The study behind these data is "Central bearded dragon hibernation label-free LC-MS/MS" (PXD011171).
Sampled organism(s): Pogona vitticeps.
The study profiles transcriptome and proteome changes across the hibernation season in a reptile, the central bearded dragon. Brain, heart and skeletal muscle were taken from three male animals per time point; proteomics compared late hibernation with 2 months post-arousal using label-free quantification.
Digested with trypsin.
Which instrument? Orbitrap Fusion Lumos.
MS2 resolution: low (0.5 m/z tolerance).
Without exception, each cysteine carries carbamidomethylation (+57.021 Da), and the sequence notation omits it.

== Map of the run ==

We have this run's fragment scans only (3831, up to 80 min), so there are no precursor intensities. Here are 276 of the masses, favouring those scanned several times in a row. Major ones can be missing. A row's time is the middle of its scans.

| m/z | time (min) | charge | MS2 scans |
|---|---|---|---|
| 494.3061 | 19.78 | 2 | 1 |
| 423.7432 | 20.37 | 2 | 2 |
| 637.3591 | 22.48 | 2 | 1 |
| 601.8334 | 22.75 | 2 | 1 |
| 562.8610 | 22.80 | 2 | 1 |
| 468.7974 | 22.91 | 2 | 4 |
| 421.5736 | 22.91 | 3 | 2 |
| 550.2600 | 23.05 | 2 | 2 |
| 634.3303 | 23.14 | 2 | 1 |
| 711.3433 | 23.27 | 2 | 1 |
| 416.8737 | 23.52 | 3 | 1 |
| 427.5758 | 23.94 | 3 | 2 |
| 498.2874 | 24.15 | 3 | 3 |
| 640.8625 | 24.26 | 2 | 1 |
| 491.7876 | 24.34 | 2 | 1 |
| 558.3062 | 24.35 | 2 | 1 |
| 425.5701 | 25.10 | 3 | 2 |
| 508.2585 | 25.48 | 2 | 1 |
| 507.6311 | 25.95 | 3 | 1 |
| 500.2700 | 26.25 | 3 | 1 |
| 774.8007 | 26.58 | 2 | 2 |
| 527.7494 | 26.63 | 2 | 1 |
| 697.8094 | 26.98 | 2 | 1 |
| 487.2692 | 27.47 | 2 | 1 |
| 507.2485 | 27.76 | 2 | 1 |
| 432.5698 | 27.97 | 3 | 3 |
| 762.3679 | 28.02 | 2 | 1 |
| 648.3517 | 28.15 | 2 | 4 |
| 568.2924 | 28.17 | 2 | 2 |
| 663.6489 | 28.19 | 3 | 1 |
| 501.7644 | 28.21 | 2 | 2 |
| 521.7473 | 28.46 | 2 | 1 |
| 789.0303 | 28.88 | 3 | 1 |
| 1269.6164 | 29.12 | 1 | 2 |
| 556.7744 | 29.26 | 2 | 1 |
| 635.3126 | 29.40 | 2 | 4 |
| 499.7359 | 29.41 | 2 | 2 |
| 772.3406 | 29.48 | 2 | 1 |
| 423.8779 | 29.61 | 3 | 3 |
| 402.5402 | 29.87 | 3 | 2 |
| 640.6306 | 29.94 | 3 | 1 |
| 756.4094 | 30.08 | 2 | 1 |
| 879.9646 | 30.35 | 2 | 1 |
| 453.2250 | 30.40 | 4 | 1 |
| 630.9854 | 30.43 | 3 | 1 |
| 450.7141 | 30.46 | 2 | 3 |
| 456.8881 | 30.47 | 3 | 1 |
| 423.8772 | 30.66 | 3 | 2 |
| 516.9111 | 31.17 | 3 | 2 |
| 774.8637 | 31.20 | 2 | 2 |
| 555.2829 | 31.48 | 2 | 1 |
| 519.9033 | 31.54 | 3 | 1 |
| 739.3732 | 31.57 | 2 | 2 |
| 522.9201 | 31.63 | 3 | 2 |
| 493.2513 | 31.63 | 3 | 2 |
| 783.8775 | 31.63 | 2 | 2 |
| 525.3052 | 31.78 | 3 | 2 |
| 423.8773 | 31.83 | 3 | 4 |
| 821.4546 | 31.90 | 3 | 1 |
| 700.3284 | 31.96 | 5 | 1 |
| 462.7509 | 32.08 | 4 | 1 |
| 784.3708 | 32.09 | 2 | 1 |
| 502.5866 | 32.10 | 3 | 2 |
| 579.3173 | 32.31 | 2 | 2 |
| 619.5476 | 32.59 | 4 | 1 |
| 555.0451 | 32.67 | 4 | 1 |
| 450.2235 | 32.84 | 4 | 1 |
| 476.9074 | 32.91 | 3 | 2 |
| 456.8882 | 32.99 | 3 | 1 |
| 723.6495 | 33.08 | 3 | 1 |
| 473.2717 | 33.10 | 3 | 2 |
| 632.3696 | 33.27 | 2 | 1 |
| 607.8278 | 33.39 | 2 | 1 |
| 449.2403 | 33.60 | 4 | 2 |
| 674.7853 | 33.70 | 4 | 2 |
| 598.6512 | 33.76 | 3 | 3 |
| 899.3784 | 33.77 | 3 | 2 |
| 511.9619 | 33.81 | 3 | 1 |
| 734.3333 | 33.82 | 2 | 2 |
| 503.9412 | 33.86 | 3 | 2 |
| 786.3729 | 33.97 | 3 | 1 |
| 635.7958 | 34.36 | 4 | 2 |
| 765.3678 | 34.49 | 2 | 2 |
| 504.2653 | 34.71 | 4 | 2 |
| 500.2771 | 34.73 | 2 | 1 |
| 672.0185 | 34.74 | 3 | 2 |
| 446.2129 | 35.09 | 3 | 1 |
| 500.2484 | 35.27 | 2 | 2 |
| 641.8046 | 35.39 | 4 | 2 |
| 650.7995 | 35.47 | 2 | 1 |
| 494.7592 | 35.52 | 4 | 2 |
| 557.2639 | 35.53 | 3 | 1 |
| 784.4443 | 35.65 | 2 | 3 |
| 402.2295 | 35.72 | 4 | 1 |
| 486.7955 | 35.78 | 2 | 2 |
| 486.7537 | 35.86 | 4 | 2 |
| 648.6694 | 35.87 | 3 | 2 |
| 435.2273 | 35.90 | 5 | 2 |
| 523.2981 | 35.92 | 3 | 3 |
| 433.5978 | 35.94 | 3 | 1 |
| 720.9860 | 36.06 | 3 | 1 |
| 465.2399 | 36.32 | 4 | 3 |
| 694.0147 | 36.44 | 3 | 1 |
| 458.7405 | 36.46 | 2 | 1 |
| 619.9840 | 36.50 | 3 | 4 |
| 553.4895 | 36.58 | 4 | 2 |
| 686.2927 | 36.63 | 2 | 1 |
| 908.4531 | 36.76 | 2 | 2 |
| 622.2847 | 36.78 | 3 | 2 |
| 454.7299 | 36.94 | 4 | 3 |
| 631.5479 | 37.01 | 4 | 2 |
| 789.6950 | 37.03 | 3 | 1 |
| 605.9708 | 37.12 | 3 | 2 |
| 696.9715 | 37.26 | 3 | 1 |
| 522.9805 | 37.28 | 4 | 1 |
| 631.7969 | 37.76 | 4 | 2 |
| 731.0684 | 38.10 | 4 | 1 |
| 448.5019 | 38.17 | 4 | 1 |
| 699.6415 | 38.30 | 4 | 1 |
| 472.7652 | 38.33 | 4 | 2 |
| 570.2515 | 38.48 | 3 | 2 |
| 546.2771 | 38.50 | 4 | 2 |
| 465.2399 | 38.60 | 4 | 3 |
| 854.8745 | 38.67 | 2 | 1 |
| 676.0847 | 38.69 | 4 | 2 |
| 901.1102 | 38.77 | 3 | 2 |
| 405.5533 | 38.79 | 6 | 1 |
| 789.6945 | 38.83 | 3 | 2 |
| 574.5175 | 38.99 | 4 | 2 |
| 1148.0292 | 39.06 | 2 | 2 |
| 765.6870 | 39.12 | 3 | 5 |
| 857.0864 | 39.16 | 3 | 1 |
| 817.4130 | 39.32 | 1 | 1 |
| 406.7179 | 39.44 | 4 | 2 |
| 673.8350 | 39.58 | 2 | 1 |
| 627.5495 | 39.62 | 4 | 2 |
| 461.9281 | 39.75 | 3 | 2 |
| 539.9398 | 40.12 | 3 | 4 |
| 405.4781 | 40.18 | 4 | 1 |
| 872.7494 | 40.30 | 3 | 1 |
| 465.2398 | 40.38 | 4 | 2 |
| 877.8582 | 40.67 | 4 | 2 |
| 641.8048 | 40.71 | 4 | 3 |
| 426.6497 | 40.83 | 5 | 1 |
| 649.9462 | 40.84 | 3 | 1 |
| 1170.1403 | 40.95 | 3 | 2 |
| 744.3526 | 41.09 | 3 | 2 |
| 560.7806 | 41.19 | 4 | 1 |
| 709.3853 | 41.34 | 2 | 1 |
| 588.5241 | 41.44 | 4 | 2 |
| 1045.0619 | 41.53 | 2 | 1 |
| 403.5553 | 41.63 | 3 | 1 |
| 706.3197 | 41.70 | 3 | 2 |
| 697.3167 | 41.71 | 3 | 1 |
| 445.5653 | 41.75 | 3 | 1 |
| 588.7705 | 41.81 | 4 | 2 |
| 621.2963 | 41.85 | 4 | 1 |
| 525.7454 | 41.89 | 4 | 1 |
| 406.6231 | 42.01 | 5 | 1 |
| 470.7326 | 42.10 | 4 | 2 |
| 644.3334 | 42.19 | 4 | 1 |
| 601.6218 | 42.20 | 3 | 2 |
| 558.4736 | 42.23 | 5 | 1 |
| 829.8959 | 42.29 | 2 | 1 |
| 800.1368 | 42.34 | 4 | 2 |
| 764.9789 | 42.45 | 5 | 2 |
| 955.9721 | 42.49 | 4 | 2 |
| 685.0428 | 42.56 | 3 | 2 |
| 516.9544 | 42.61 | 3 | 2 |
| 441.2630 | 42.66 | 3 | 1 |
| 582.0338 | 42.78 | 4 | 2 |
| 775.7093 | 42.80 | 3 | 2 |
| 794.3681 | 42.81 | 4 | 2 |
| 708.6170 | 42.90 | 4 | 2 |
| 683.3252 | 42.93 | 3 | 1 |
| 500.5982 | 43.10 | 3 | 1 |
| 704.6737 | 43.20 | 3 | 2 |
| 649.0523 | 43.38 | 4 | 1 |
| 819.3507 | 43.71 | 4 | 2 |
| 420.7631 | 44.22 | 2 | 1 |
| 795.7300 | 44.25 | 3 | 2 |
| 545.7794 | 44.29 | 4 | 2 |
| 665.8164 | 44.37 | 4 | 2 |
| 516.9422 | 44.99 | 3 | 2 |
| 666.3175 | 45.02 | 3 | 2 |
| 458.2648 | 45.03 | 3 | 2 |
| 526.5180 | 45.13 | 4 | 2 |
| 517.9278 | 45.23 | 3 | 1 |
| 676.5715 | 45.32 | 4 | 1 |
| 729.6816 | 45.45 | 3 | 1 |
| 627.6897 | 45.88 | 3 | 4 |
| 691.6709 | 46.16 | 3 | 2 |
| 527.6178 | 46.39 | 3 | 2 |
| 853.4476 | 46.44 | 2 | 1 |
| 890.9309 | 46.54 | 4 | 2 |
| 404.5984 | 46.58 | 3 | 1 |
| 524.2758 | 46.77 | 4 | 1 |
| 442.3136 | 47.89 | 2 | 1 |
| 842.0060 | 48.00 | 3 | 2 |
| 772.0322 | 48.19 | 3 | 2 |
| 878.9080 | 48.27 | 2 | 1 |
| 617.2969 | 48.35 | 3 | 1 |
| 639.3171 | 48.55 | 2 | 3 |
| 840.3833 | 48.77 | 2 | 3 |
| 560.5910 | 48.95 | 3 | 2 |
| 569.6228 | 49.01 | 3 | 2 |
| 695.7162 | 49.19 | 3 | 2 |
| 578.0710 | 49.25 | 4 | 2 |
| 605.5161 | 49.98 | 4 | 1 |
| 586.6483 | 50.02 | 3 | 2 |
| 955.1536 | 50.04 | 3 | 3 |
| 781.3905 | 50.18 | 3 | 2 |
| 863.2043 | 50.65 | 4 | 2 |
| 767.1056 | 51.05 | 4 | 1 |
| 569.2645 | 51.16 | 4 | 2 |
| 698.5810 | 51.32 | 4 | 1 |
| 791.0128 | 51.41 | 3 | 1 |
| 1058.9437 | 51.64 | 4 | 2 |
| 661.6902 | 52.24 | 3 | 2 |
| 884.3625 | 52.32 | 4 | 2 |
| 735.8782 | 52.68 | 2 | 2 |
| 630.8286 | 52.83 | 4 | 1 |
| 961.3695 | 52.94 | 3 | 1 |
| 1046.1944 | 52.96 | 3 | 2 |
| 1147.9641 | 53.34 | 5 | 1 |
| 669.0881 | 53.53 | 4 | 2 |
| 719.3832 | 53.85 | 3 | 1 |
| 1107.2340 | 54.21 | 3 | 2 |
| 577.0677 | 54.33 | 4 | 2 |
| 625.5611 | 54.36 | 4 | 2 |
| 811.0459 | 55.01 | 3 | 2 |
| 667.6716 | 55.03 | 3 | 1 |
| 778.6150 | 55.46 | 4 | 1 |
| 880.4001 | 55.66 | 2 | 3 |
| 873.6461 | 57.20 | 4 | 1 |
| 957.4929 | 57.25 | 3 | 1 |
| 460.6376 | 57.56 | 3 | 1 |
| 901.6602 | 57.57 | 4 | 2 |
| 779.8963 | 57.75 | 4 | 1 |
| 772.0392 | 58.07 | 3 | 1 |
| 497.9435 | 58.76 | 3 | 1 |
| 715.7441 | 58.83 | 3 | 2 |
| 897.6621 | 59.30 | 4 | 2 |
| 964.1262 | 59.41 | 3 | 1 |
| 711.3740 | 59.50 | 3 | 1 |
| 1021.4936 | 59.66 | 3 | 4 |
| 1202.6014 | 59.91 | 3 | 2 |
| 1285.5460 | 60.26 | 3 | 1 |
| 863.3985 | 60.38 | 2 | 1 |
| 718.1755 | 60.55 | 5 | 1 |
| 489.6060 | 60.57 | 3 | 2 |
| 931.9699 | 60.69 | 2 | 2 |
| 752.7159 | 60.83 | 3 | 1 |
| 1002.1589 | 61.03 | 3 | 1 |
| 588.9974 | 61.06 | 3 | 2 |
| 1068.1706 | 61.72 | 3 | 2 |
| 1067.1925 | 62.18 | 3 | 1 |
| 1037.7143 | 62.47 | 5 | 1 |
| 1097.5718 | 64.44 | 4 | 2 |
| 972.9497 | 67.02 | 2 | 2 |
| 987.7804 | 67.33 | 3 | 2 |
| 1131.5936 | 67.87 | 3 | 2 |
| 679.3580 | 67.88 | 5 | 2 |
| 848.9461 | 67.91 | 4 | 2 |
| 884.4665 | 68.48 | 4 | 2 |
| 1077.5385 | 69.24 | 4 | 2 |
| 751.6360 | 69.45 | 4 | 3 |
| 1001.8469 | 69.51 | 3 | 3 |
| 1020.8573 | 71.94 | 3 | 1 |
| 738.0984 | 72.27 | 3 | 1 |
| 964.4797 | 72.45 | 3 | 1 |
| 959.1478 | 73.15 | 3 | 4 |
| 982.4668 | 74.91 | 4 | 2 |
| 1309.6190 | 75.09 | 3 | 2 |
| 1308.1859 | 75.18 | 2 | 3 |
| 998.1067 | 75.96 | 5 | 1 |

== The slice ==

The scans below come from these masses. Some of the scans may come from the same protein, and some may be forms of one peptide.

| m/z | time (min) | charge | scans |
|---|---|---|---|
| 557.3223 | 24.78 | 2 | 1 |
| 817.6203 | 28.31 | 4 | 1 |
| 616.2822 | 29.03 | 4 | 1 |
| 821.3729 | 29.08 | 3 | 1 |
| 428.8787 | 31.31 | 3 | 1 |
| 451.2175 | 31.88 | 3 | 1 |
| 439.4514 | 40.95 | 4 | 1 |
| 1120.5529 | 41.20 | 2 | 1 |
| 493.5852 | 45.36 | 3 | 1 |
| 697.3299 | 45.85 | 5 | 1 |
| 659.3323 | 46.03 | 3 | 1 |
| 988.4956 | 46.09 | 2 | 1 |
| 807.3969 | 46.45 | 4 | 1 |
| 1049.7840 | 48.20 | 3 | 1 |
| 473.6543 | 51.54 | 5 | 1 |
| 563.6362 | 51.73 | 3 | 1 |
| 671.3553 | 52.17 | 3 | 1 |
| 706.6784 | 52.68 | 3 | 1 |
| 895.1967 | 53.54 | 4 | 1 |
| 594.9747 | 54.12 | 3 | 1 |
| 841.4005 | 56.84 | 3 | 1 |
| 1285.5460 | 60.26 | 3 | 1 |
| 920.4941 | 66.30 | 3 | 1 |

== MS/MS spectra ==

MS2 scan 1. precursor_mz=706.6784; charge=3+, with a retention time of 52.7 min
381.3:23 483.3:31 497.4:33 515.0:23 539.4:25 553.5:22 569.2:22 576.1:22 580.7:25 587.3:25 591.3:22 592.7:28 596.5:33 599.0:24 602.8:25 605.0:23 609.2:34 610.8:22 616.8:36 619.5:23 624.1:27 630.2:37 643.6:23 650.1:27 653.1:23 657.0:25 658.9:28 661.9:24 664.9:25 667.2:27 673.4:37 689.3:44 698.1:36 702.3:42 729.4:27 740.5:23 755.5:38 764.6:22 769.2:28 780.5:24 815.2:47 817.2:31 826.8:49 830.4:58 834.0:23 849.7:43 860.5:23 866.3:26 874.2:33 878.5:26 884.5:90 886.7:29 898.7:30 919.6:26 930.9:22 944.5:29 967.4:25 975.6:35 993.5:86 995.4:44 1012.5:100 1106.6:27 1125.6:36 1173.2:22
Fragment annotation:
381.3 y3
755.5 y6
884.5 y7
1012.5 y8
1125.6 y9
702.3 y11 2+
815.2 y13 2+
587.3 b5
830.4 b7
993.5 b8
497.4 b8 2+
1106.6 b9
860.5 b14-H2O 2+
Peptide call: YKPTPENYLQECTLYAK (confidence 99%)
Protein: Riboflavin-binding protein-like isoform X1 (LOC110073776, A0A6J0SRK7)

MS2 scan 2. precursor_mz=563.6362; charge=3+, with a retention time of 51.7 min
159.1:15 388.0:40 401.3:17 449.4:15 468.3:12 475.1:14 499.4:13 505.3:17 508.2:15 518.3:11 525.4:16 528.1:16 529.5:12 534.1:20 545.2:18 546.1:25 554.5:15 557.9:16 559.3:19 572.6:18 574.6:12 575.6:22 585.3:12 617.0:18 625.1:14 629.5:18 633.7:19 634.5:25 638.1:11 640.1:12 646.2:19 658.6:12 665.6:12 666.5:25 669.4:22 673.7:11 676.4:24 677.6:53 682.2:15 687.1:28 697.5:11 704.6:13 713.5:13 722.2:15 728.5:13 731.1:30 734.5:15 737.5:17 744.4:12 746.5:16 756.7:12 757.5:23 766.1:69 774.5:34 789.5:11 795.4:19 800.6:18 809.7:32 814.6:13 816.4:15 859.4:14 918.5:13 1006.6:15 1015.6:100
Fragment annotation:
401.3 y3
677.6 y5
774.5 y6
388.0 y6 2+
918.5 y8
1015.6 y9
508.2 y9 2+
572.6 y10 2+
687.1 y12 2+
737.5 y13 2+
766.1 y14 2+
809.7 y15 2+
159.1 b2
528.1 b6-H2O
557.9 prec-H2O 3+
Peptide call: ASGTNDKPGSPLYILR (confidence 99%)
Protein: Multifunctional fusion protein (ALDH4A1, A0A6J0SVU2)

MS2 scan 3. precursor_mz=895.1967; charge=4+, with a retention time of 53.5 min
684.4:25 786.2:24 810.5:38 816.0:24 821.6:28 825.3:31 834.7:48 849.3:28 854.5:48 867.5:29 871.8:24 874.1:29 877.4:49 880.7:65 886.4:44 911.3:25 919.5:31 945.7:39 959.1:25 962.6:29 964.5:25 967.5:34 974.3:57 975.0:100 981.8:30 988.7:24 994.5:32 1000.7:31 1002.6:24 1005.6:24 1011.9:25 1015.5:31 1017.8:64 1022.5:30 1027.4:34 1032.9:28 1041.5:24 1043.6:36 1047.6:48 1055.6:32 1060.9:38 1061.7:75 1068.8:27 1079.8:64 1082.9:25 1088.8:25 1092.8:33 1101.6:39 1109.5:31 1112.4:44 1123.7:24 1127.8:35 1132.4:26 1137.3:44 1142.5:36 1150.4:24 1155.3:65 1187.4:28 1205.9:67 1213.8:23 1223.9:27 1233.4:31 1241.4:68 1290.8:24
Fragment annotation:
684.4 y6
854.5 y8
967.5 y9
974.3 y18 2+
1017.8 y19 2+
1155.3 y22 2+
1205.9 y23 2+
1241.4 y24 2+
1290.8 y25 2+
911.3 b10
1022.5 b22 2+
Peptide call: TTSSATSSTSSVATSTSSGQLNRPNSIIGITSAYSR (confidence 90%)
Protein: Protein phosphatase 1 regulatory subunit (PPP1R12A, A0ABM5GFJ5)

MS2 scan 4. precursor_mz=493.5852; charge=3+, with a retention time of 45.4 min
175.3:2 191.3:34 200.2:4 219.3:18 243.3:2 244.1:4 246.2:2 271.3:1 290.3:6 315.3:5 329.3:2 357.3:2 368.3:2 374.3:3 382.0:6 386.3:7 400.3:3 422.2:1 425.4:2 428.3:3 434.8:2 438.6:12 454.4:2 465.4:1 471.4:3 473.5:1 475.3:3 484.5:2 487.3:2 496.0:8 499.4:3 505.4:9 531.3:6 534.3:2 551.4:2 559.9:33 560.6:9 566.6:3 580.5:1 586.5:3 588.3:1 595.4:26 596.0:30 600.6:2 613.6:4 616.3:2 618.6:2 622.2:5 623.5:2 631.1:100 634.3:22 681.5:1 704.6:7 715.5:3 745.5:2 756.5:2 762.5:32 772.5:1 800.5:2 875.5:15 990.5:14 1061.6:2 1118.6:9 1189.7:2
Fragment annotation:
246.2 y2
374.3 y3
505.4 y4
634.3 y5
762.5 y6
875.5 y7
438.6 y7 2+
990.5 y8
496.0 y8 2+
1061.6 y9
531.3 y9 2+
1118.6 y10
559.9 y10 2+
1189.7 y11
595.4 y11 2+
631.1 y12 2+
704.6 y13 2+
219.3 b2
290.3 b3
357.3 y3-NH3
745.5 y6-NH3
400.3 b5-H2O
191.3 a2
Peptide call: AFAAGADIKEMQAR (confidence 99%)
Protein: Enoyl-CoA hydratase, mitochondrial (ECHS1, A0A6J0SIG9)

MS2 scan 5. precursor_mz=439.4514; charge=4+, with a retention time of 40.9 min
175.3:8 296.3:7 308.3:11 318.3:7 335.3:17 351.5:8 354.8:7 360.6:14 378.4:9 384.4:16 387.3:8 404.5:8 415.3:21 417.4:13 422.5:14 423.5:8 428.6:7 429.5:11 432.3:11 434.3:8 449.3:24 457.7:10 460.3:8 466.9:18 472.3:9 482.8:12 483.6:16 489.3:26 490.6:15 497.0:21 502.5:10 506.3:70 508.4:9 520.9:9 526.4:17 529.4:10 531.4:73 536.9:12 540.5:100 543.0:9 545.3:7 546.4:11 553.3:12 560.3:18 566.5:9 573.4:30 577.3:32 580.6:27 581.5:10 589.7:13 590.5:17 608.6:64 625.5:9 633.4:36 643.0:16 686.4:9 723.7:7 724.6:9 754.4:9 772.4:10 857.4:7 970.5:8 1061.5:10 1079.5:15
Fragment annotation:
175.3 y1
335.3 y2
449.3 y3
506.3 y4
577.3 y5
643.0 y11 2+
724.6 y12 2+
483.6 y12 3+
308.3 b2
497.0 b7 2+
1079.5 b8
540.5 b8 2+
625.5 b10 2+
318.3 y2-NH3
489.3 y4-NH3
531.4 b8-H2O 2+
Peptide call: FCYHDRLSVAGNCR (confidence 99%)
Protein: NADH-ubiquinone oxidoreductase 75 kDa subunit, mitochondrial (NDUFS1, A0ABM5EMY0)

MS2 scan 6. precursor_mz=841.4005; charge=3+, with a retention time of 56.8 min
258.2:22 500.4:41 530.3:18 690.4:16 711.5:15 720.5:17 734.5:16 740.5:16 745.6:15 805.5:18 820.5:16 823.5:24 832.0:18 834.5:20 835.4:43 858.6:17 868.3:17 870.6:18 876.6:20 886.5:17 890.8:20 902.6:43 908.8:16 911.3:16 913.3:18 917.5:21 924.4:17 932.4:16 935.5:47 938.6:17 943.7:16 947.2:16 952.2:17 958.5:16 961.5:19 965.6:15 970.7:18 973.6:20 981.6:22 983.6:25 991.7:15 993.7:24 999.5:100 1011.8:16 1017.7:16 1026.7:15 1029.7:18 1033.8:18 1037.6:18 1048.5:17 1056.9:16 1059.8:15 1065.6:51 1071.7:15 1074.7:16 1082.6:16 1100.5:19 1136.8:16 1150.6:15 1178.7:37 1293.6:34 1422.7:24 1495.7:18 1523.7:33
Fragment annotation:
734.5 y6
805.5 y7
902.6 y8
999.5 y9
500.4 y9 2+
1100.5 y10
958.5 y17 2+
720.5 b5
1065.6 b8
1178.7 b9
1293.6 b10
1422.7 b11
1523.7 b12
1048.5 b8-NH3
1037.6 a8
1150.6 a9
Peptide call: TYRWLDTELDETPPARPVTDM[+15.9949] (confidence 95%)
Protein: NADH dehydrogenase [ubiquinone] 1 alpha subcomplex subunit 9, mitochondrial (NDUFA9, A0A6J0V008)

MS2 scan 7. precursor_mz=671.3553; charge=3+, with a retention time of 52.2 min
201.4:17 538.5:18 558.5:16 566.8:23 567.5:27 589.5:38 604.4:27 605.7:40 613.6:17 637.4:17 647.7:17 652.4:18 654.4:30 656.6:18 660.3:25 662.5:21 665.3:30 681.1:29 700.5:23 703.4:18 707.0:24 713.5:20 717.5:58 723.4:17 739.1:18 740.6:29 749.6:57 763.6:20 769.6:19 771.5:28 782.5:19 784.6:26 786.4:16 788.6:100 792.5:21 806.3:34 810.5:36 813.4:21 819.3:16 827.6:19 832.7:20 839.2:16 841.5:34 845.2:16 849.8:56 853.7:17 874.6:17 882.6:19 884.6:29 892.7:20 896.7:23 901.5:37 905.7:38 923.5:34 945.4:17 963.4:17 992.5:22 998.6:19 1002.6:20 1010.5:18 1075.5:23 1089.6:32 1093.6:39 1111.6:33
Fragment annotation:
589.5 y5
717.5 y6
788.6 y7
901.5 y8
1002.6 y9
1089.6 y10
637.4 y12 2+
681.1 y13 2+
749.6 y14 2+
806.3 y15 2+
841.5 y16 2+
905.7 y18 2+
963.4 y19 2+
652.4 b7
810.5 b9
923.5 b10
1010.5 b11
1111.6 b12
769.6 b16 2+
771.5 y7-NH3
884.6 y8-NH3
832.7 y16-H2O 2+
896.7 y18-H2O 2+
792.5 b9-H2O
992.5 b11-H2O
703.4 b15-H2O 2+
Peptide call: SDGAALHSAISTIAQNARTK (confidence 99%)
Protein: NADH-ubiquinone oxidoreductase 75 kDa subunit, mitochondrial (NDUFS1, A0ABM5EMY0)

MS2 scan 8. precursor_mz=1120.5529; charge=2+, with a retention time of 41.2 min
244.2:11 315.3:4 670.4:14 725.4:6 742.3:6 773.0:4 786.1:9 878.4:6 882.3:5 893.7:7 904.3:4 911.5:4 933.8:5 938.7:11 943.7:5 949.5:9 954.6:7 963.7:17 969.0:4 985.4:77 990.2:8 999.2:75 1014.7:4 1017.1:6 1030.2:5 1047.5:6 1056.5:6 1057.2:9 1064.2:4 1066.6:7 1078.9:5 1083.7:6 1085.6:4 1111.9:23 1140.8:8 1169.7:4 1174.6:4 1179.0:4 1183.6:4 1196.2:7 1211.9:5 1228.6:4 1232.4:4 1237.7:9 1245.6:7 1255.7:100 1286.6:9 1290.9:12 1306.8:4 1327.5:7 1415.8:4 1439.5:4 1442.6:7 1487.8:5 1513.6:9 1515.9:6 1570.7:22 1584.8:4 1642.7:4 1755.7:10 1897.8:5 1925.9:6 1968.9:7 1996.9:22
Fragment annotation: nothing assigned
Peptide call: no confident match

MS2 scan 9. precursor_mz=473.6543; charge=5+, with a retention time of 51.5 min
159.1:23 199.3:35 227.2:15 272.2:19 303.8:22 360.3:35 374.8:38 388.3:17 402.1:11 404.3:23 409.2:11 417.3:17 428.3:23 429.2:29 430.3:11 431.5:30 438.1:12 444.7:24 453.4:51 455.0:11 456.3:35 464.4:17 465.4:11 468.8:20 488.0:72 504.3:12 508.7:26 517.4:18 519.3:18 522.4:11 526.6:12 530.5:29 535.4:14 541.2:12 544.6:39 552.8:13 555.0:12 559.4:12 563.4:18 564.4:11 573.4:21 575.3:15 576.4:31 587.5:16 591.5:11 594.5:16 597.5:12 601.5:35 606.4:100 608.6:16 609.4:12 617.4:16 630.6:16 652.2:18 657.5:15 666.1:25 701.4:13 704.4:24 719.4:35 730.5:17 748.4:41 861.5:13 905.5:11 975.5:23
Fragment annotation:
404.3 y3
519.3 y4
606.4 y5
303.8 y5 2+
719.4 y6
360.3 y6 2+
905.5 y7
453.4 y7 2+
591.5 y14 3+
227.2 b2
488.0 b8 2+
544.6 b9 2+
601.5 b10 2+
666.1 b11 2+
701.4 y6-H2O
575.3 b5-H2O
576.4 b5-NH3
199.3 a2
730.5 b6 or b12 2+
159.1 imm(W)
Peptide call: ILPRLHEDINEEWISDKTR (confidence 90%)
Protein: NADH-ubiquinone oxidoreductase 75 kDa subunit, mitochondrial (NDUFS1, A0ABM5EMY0)

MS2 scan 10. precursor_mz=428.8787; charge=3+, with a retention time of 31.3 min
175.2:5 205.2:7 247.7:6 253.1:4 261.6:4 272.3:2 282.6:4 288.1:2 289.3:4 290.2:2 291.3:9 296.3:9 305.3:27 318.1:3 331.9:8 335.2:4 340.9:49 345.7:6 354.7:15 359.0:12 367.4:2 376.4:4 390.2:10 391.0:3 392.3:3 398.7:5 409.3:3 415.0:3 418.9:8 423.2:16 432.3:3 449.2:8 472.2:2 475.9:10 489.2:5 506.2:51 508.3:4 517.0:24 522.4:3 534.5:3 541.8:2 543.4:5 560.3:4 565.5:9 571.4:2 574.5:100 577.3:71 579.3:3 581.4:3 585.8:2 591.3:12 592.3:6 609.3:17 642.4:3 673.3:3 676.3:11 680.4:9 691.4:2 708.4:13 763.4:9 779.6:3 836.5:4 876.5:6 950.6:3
Compared with scan 5, the neutral mass is about 470.16 Da lighter. Recurring here: scan 5's y1, y2, y3, y4 and y5. Shifted by that mass, divided by the ion's charge: that scan's b8 to 609.3 (b5 here), b8 2+ to 305.3 (b5 2+ here), b10 2+ to 390.2 (b7 2+ here).
Fragment annotation:
175.2 y1
335.2 y2
449.2 y3
506.2 y4
577.3 y5
289.3 y5 2+
676.3 y6
763.4 y7
876.5 y8
517.0 y9 2+
574.5 y10 2+
253.1 b2
409.3 b3
205.2 b3 2+
522.4 b4
609.3 b5
305.3 b5 2+
708.4 b6
354.7 b6 2+
390.2 b7 2+
836.5 b8
418.9 b8 2+
950.6 b9
475.9 b9 2+
318.1 y2-NH3
489.2 y4-NH3
565.5 y10-H2O 2+
591.3 b5-H2O
296.3 b5-H2O 2+
680.4 a6
423.2 prec-H2O 3+
Peptide call: HDRLSVAGNCR (confidence 99%)
Protein: NADH-ubiquinone oxidoreductase 75 kDa subunit, mitochondrial (NDUFS1, A0ABM5EMY0)

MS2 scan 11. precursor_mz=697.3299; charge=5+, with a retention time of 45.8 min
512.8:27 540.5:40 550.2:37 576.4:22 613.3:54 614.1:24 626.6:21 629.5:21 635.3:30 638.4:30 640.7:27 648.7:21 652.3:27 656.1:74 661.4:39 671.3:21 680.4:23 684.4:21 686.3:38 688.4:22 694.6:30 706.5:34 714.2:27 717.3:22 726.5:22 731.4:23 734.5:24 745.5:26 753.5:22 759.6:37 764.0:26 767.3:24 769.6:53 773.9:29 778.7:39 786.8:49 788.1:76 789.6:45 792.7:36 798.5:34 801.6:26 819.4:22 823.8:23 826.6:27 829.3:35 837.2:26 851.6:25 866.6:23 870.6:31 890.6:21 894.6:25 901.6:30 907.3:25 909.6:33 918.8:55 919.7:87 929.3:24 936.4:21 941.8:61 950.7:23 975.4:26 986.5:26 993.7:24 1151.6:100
Fragment annotation:
731.4 y7
894.6 y8
1151.6 y10
870.6 y14 2+
918.8 y15 2+
613.3 y15 3+
941.8 y25 3+
661.4 b6
823.8 b16 2+
Peptide call: CGKTLTPGGHAEHDGQPYCHKPCYGILFGPK (confidence 90%)
Protein: Cysteine-rich protein 2 (LOC110089733, A0A6J0V8W7)

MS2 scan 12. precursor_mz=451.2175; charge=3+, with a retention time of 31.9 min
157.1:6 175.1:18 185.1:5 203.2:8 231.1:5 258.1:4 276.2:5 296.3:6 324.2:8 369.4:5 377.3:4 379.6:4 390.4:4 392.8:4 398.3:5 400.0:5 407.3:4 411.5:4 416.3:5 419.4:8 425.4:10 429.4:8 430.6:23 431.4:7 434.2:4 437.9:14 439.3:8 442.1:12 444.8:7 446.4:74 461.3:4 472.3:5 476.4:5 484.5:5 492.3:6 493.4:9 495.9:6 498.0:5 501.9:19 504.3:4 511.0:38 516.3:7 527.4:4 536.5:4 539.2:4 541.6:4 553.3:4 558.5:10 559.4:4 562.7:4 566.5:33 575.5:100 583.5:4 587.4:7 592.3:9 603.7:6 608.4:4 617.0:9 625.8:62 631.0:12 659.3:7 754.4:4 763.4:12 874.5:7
Fragment annotation:
175.1 y1
446.4 y6 2+
511.0 y7 2+
575.5 y8 2+
625.8 y9 2+
203.2 b2
461.3 b4
501.9 y7-H2O 2+
566.5 y8-H2O 2+
617.0 y9-H2O 2+
185.1 b2-H2O
Peptide call: TTEEPYHRYR (confidence 99%)
Protein: Protein phosphatase 1 regulatory subunit (PPP1R12A, A0ABM5GFJ5)

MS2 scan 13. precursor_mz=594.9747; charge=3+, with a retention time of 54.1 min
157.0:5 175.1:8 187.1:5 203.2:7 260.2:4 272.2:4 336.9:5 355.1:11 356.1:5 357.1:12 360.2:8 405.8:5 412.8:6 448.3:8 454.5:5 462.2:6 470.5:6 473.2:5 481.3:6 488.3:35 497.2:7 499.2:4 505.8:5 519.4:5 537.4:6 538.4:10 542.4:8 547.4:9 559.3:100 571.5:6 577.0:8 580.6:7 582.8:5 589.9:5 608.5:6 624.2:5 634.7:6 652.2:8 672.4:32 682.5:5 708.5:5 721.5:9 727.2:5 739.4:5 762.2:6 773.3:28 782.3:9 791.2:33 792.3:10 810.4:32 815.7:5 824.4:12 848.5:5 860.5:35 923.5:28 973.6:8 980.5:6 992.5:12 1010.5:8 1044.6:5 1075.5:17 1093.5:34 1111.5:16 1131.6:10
Against scan 7, the neutral mass is about 229.14 Da lighter. The peaks in common include that scan's b7, b9, b10, b11 and b12. Moved by the same mass: scan 7's y5 to 360.2 (y3 here), y6 to 488.3 (y4 here), y7 to 559.3 (y5 here), y8 to 672.4 (y6 here), y9 to 773.3 (y7 here).
Fragment annotation:
175.1 y1
360.2 y3
488.3 y4
559.3 y5
672.4 y6
336.9 y6 2+
773.3 y7
860.5 y8
973.6 y9
1044.6 y10
1131.6 y11
727.2 y14 2+
791.2 y16 2+
848.5 y17 2+
203.2 b2
260.2 b3
652.2 b7
739.4 b8
810.4 b9
405.8 b9 2+
923.5 b10
462.2 b10 2+
1010.5 b11
505.8 b11 2+
1111.5 b12
542.4 y5-NH3
992.5 b11-H2O
1093.5 b12-H2O
547.4 b12-H2O 2+
Peptide call: SDGAALHSAISTIAQNAR (confidence 99%)
Protein: NADH-ubiquinone oxidoreductase 75 kDa subunit, mitochondrial (NDUFS1, A0ABM5EMY0)

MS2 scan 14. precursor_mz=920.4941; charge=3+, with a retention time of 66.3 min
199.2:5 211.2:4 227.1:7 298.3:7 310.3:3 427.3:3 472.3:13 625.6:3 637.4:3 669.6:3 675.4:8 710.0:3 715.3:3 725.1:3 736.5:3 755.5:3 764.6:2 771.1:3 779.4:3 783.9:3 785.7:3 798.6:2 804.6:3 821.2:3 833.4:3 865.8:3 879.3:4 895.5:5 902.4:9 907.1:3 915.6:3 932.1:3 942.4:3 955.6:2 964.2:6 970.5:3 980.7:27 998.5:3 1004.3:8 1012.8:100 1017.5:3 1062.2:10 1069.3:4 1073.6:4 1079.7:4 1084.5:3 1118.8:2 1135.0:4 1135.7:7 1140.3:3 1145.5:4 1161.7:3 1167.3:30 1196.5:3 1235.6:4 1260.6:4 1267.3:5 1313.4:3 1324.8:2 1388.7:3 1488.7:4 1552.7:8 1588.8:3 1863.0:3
Fragment annotation:
472.3 y4
998.5 y8
1145.5 y9
1260.6 y10
1388.7 y11
1588.8 y13
915.6 y15 2+
964.2 y16 2+
1012.8 y17 2+
1062.2 y18 2+
1118.8 y19 2+
1167.3 y20 2+
1267.3 y22 2+
227.1 b2
298.3 b3
427.3 b4
637.4 b6
736.5 b7
833.4 b8
980.7 y8-H2O
199.2 a2
902.4 a9
Peptide call: LLAEPLVPPQLTVKDFYM[+15.9949]TDPISR (confidence 99%)
Protein: NADH-ubiquinone oxidoreductase 75 kDa subunit, mitochondrial (NDUFS1, A0ABM5EMY0)

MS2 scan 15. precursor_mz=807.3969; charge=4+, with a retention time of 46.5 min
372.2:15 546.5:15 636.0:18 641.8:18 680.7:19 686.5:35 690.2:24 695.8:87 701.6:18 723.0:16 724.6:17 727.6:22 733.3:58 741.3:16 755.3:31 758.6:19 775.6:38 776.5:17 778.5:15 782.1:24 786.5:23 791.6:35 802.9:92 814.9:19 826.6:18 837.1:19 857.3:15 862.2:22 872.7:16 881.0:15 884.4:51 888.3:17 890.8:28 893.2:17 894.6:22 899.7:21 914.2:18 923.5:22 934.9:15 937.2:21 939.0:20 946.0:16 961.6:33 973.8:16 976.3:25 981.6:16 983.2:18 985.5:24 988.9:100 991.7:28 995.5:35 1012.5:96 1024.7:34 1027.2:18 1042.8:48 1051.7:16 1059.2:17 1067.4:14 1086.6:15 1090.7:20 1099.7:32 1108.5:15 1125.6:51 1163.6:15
Compared with scan 1, this peptide measures about 1108.55 Da heavier. Shared peaks include that scan's y6, y7, y8, y9 and y13 2+. Shifted by that mass, divided by the ion's charge: that scan's b8 2+ to 1051.7 (b18 2+ here).
Fragment annotation:
755.3 y6
884.4 y7
1012.5 y8
1125.6 y9
814.9 y13 2+
914.2 y15 2+
981.6 b9
1051.7 b18 2+
1108.5 b19 2+ or y9-NH3
802.9 prec-H2O 4+
Peptide call: QKCLEGAGHKYKPTPENYLQECTLYAK (confidence 90%)
Protein: Riboflavin-binding protein-like isoform X1 (LOC110073776, A0A6J0SRK7)

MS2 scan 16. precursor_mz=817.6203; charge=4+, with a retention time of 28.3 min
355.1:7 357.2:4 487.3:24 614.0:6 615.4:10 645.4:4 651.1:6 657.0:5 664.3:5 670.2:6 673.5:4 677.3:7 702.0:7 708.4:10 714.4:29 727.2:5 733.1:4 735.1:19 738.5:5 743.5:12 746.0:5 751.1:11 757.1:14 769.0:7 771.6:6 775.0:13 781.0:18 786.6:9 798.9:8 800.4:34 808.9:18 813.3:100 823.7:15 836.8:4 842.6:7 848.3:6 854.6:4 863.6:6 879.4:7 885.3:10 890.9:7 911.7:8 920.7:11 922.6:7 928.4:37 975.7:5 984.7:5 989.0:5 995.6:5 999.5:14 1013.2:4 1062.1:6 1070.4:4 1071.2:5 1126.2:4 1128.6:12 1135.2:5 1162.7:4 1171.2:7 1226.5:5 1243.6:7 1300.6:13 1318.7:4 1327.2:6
Fragment annotation: nothing assigned
Peptide call: unassigned

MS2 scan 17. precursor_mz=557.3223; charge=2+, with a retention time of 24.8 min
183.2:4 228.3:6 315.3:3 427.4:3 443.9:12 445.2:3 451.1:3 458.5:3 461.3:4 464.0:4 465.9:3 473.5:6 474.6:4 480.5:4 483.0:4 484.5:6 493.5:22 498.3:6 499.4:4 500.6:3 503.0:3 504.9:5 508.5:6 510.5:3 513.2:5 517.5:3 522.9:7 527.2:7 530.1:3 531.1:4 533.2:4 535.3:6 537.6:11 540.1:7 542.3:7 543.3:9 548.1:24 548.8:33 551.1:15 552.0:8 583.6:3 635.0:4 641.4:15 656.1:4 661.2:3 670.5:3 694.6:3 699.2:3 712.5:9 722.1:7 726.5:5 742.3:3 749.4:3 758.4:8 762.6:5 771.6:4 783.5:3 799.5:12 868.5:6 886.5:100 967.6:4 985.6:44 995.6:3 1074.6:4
Fragment annotation:
641.4 y6
712.5 y7
799.5 y8
886.5 y9
443.9 y9 2+
985.6 y10
493.5 y10 2+
228.3 b2
315.3 b3
726.5 b7
783.5 b8
868.5 y9-H2O
548.8 prec-H2O 2+
Peptide call: KVSSAPRGPSK (confidence 99%)
Protein: Cysteine-rich protein 2 (LOC110089733, A0A6J0V8W7)

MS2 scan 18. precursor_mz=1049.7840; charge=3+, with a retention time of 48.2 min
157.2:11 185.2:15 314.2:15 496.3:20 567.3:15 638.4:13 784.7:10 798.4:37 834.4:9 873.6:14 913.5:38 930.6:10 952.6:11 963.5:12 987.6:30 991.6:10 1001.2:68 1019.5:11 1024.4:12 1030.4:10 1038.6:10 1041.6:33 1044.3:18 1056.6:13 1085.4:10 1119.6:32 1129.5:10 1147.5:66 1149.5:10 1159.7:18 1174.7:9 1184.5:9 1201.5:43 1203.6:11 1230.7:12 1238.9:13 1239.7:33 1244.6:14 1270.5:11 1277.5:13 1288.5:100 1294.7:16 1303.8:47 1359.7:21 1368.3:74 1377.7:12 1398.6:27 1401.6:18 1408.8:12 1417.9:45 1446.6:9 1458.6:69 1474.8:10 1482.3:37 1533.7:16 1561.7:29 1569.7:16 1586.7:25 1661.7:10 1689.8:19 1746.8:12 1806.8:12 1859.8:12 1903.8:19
Fragment annotation:
496.3 y4
567.3 y5
638.4 y6
798.4 y7
913.5 y8
1041.6 y9
1201.5 y10
1288.5 y11
1401.6 y12
1458.6 y13
1586.7 y14
1806.8 y16
1903.8 y17
952.6 y17 2+
1001.2 y18 2+
1238.9 y21 2+
1303.8 y22 2+
1368.3 y23 2+
1417.9 y24 2+
1482.3 y25 2+
185.2 b2
314.2 b3
987.6 b8
1147.5 b9
1244.6 b10
1398.6 b12
1561.7 b13
1689.8 b14
1746.8 b15
1859.8 b16
930.6 b16 2+
1024.4 y9-NH3
1184.5 y10-NH3
1270.5 y11-H2O
1569.7 y14-NH3
1294.7 y22-H2O 2+
1408.8 y24-H2O 2+
1129.5 b9-H2O
157.2 a2
Peptide call: ALEVEECRCPPGYQGLSCQDCAAGYTR (confidence 99%)
Protein: Basement membrane-specific heparan sulfate proteoglycan core protein isoform X1 (HSPG2, A0ABM5EK37)

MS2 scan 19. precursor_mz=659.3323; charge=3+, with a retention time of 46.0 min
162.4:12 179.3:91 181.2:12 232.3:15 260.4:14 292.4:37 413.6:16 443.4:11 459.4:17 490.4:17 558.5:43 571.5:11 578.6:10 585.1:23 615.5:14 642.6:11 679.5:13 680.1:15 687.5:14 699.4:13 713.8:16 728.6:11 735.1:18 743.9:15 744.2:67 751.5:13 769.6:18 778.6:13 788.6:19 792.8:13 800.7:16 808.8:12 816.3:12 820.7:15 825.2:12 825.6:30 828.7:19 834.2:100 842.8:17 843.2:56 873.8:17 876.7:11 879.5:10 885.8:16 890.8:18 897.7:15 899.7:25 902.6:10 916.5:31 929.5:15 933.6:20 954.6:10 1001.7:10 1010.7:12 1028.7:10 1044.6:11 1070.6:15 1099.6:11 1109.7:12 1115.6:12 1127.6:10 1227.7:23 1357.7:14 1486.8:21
Fragment annotation:
179.3 y1
292.4 y2
490.4 y4
260.4 b2
459.4 b4
788.6 b7
916.5 b9
1044.6 b10
1115.6 b11
1357.7 b13
679.5 b13 2+
1486.8 b14
744.2 b14 2+
792.8 b15 2+
843.2 b16 2+
735.1 b14-H2O 2+
834.2 b16-H2O 2+
890.8 b17-H2O 2+
232.3 a2
558.5 b5 or b11 2+
899.7 b17 2+ or y17-H2O 2+
Peptide call: CVKAVTEGAKAIEEPTIC (confidence 99%)
Protein: NADH-ubiquinone oxidoreductase 75 kDa subunit, mitochondrial (NDUFS1, A0ABM5EMY0)

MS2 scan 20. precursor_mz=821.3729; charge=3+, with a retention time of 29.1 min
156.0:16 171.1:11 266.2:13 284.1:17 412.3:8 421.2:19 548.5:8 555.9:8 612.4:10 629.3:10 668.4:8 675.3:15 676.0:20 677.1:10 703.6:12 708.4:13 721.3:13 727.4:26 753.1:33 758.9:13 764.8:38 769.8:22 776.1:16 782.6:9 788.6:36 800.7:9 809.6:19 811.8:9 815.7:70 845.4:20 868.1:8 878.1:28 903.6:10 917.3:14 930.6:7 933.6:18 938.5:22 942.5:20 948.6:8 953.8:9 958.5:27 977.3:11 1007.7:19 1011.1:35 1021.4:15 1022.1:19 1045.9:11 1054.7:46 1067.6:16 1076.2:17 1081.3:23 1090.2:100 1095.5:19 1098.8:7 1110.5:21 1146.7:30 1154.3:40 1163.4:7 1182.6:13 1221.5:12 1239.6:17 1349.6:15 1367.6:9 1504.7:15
Fragment annotation:
156.0 y1
284.1 y2
421.2 y3
629.3 y5
412.3 y7 2+
938.5 y8
1110.5 y10
555.9 y10 2+
1239.6 y11
1367.6 y12
1504.7 y13
753.1 y13 2+
809.6 y14 2+
878.1 y15 2+
942.5 y16 2+
1011.1 y17 2+
1054.7 y18 2+
703.6 y18 3+
1146.7 y20 2+
764.8 y20 3+
788.6 y21 3+
171.1 b2
708.4 b7
845.4 b8
958.5 b9
1095.5 b10
548.5 b10 2+
612.4 b11 2+
917.3 b17 2+
1021.4 b19 2+
1154.3 b21 2+
769.8 b21 3+
1221.5 y11-H2O
933.6 y16-H2O 2+
930.6 a9
266.2 b3-H2O or y2-H2O
727.4 y19 3+ or b20 3+
1090.2 y19 2+ or b20 2+
815.7 prec-H2O 3+
Peptide call: VAIASHEHIHQEGDDGHAHHQH (confidence 99%)
Protein: Protein S100 (LOC110088456, A0A6J0V0G1)

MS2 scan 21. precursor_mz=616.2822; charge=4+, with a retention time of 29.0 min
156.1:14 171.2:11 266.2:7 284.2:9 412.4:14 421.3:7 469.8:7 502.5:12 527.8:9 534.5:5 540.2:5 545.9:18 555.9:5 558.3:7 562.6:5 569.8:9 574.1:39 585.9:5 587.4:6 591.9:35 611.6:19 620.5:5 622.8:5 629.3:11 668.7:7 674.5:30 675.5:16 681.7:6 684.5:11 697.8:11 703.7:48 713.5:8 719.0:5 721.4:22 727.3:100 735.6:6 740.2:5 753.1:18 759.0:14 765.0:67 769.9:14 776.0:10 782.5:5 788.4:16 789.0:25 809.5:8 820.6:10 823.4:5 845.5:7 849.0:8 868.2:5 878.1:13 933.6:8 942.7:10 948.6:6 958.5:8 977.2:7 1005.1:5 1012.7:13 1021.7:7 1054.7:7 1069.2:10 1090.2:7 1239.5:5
Same neutral mass as scan 20, in a different charge state and at about the same time. Recurring here: scan 20's y11, y13 2+, y14 2+, y15 2+, y16 2+, y18 2+, y18 3+ and y20 3+.
Fragment annotation:
156.1 y1
421.3 y3
558.3 y4
629.3 y5
823.4 y7
412.4 y7 2+
469.8 y8 2+
555.9 y10 2+
1239.5 y11
620.5 y11 2+
684.5 y12 2+
753.1 y13 2+
502.5 y13 3+
809.5 y14 2+
878.1 y15 2+
585.9 y15 3+
942.7 y16 2+
674.5 y17 3+
1054.7 y18 2+
703.7 y18 3+
765.0 y20 3+
171.2 b2
845.5 b8
958.5 b9
820.6 b15 2+
849.0 b16 2+
1021.7 b19 2+
769.9 b21 3+
933.6 y16-H2O 2+
1012.7 b19-H2O 2+
284.2 y2 or b3
727.3 y19 3+ or b20 3+
Peptide call: VAIASHEHIHQEGDDGHAHHQH (confidence 99%)
Protein: Protein S100 (LOC110088456, A0A6J0V0G1)

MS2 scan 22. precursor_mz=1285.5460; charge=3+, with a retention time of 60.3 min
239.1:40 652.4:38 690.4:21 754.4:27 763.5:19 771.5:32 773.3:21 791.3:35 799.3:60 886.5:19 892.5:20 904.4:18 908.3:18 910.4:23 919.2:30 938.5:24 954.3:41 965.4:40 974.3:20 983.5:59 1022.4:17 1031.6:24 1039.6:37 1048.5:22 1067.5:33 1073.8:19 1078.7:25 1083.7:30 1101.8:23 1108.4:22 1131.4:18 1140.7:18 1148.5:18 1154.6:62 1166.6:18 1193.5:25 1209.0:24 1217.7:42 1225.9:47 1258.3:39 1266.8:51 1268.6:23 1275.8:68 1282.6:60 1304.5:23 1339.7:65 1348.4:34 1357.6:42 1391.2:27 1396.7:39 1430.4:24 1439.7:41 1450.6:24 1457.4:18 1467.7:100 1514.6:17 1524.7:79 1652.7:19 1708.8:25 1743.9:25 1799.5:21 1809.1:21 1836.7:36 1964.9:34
Fragment annotation:
239.1 y2
652.4 b6
799.3 b7
983.5 b9
1154.6 b11
1282.6 b12
1339.7 b13
1396.7 b14
1467.7 b15
1524.7 b16
1708.8 b18
1836.7 b19
919.2 b19 2+
1964.9 b21
1083.7 b24 2+
1140.7 b26 2+
1225.9 b28 2+
1275.8 b29 2+
1809.1 b38 2+
908.3 y8-H2O
1022.4 b10-H2O
1450.6 b15-NH3
938.5 b20-H2O 2+
1266.8 b29-H2O 2+
771.5 a7
1439.7 a15
Peptide call: GFGSFRFPSGNQGGAGPSQGAGGSGGGNVYSEDNDDDLYG (confidence 90%)
Protein: Transitional endoplasmic reticulum ATPase (VCP, A0ABM5FUS6)

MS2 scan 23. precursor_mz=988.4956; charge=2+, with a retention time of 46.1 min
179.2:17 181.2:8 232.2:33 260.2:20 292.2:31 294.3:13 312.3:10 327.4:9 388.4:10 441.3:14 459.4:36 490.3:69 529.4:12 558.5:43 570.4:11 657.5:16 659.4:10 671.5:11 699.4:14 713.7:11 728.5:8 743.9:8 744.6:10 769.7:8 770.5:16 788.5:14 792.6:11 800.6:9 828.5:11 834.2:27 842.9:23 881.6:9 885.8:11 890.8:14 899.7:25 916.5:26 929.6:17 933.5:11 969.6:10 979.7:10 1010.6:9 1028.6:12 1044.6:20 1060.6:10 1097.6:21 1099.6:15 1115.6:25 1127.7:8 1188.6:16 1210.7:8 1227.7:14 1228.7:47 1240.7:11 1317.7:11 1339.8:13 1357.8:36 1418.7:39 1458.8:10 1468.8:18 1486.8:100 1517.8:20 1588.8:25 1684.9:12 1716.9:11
Same neutral mass as scan 19, at another charge and at about the same time. The peaks in common include that scan's b11, b13, b14, b14 2+, b15 2+, y1, y2 and y4.
Fragment annotation:
179.2 y1
292.2 y2
490.3 y4
1060.6 y9
1188.6 y11
1317.7 y12
1418.7 y13
1517.8 y14
1588.8 y15
1716.9 y16
260.2 b2
388.4 b3
459.4 b4
659.4 b6
788.5 b7
916.5 b9
1044.6 b10
1115.6 b11
1228.7 b12
1357.8 b13
1486.8 b14
743.9 b14 2+
792.6 b15 2+
1684.9 b16
441.3 b4-H2O
770.5 b7-H2O
828.5 b8-NH3
1097.6 b11-H2O
1210.7 b12-H2O
1339.8 b13-H2O
1468.8 b14-H2O
232.2 a2
1458.8 a14
558.5 b5 or b11 2+
899.7 b17 2+ or y17-H2O 2+
979.7 prec-H2O 2+
Peptide call: CVKAVTEGAKAIEEPTIC (confidence 99%)
Protein: NADH-ubiquinone oxidoreductase 75 kDa subunit, mitochondrial (NDUFS1, A0ABM5EMY0)

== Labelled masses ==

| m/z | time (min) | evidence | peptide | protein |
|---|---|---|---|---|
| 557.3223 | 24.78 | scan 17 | KVSSAPRGPSK | Cysteine-rich protein 2 (A0A6J0V8W7) |
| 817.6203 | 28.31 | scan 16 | unlabelled | - |
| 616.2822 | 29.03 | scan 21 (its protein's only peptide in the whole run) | VAIASHEHIHQEGDDGHAHHQH | Protein S100 (A0A6J0V0G1) (rests on one peptide) |
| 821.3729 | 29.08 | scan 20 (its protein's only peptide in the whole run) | VAIASHEHIHQEGDDGHAHHQH | Protein S100 (A0A6J0V0G1) (rests on one peptide) |
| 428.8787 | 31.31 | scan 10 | HDRLSVAGNCR | NDUFS1 |
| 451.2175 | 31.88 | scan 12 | TTEEPYHRYR | PPP1R12A |
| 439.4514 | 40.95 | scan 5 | FCYHDRLSVAGNCR | NDUFS1 |
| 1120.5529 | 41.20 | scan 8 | unlabelled | - |
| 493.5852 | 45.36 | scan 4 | AFAAGADIKEMQAR | ECHS1 |
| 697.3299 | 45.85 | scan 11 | CGKTLTPGGHAEHDGQPYCHKPCYGILFGPK | Cysteine-rich protein 2 (A0A6J0V8W7) |
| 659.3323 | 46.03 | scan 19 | CVKAVTEGAKAIEEPTIC | NDUFS1 |
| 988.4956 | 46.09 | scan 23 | CVKAVTEGAKAIEEPTIC | NDUFS1 |
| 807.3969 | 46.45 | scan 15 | QKCLEGAGHKYKPTPENYLQECTLYAK | Riboflavin-binding protein-like isoform X1 (A0A6J0SRK7) |
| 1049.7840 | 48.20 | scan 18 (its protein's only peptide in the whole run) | ALEVEECRCPPGYQGLSCQDCAAGYTR | HSPG2 (rests on one peptide) |
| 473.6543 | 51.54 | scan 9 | ILPRLHEDINEEWISDKTR | NDUFS1 |
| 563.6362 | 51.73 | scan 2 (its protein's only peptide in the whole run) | ASGTNDKPGSPLYILR | ALDH4A1 (rests on one peptide) |
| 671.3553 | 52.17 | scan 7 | SDGAALHSAISTIAQNARTK | NDUFS1 |
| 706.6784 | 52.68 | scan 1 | YKPTPENYLQECTLYAK | Riboflavin-binding protein-like isoform X1 (A0A6J0SRK7) |
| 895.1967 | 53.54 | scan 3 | TTSSATSSTSSVATSTSSGQLNRPNSIIGITSAYSR | PPP1R12A |
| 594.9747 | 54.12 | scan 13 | SDGAALHSAISTIAQNAR | NDUFS1 |
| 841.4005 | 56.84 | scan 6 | TYRWLDTELDETPPARPVTDM[+15.9949] | NDUFA9 |
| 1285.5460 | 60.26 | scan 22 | GFGSFRFPSGNQGGAGPSQGAGGSGGGNVYSEDNDDDLYG | VCP |
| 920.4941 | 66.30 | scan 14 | LLAEPLVPPQLTVKDFYM[+15.9949]TDPISR | NDUFS1 |

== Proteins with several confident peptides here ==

- Scans 1 and 15: 2 peptides of Riboflavin-binding protein-like isoform X1 (LOC110073776, A0A6J0SRK7). These scans cover residues 22-48 of its 245 residues.
- Scans 3 and 12: 2 peptides of Protein phosphatase 1 regulatory subunit (PPP1R12A, A0ABM5GFJ5). These scans cover residues 763-808 of its 1022 residues.
- Scans 5, 7, 9, 10, 13, 14, 19 and 23: 7 peptides of NADH-ubiquinone oxidoreductase 75 kDa subunit, mitochondrial (NDUFS1, A0ABM5EMY0). These scans cover residues 64-77, 274-292, 485-504, 680-703 and 711-728 of its 728 residues.
- Scans 11 and 17: 2 peptides of Cysteine-rich protein 2 (LOC110089733, A0A6J0V8W7). These scans cover residues 101-111 and 155-185 of its 207 residues.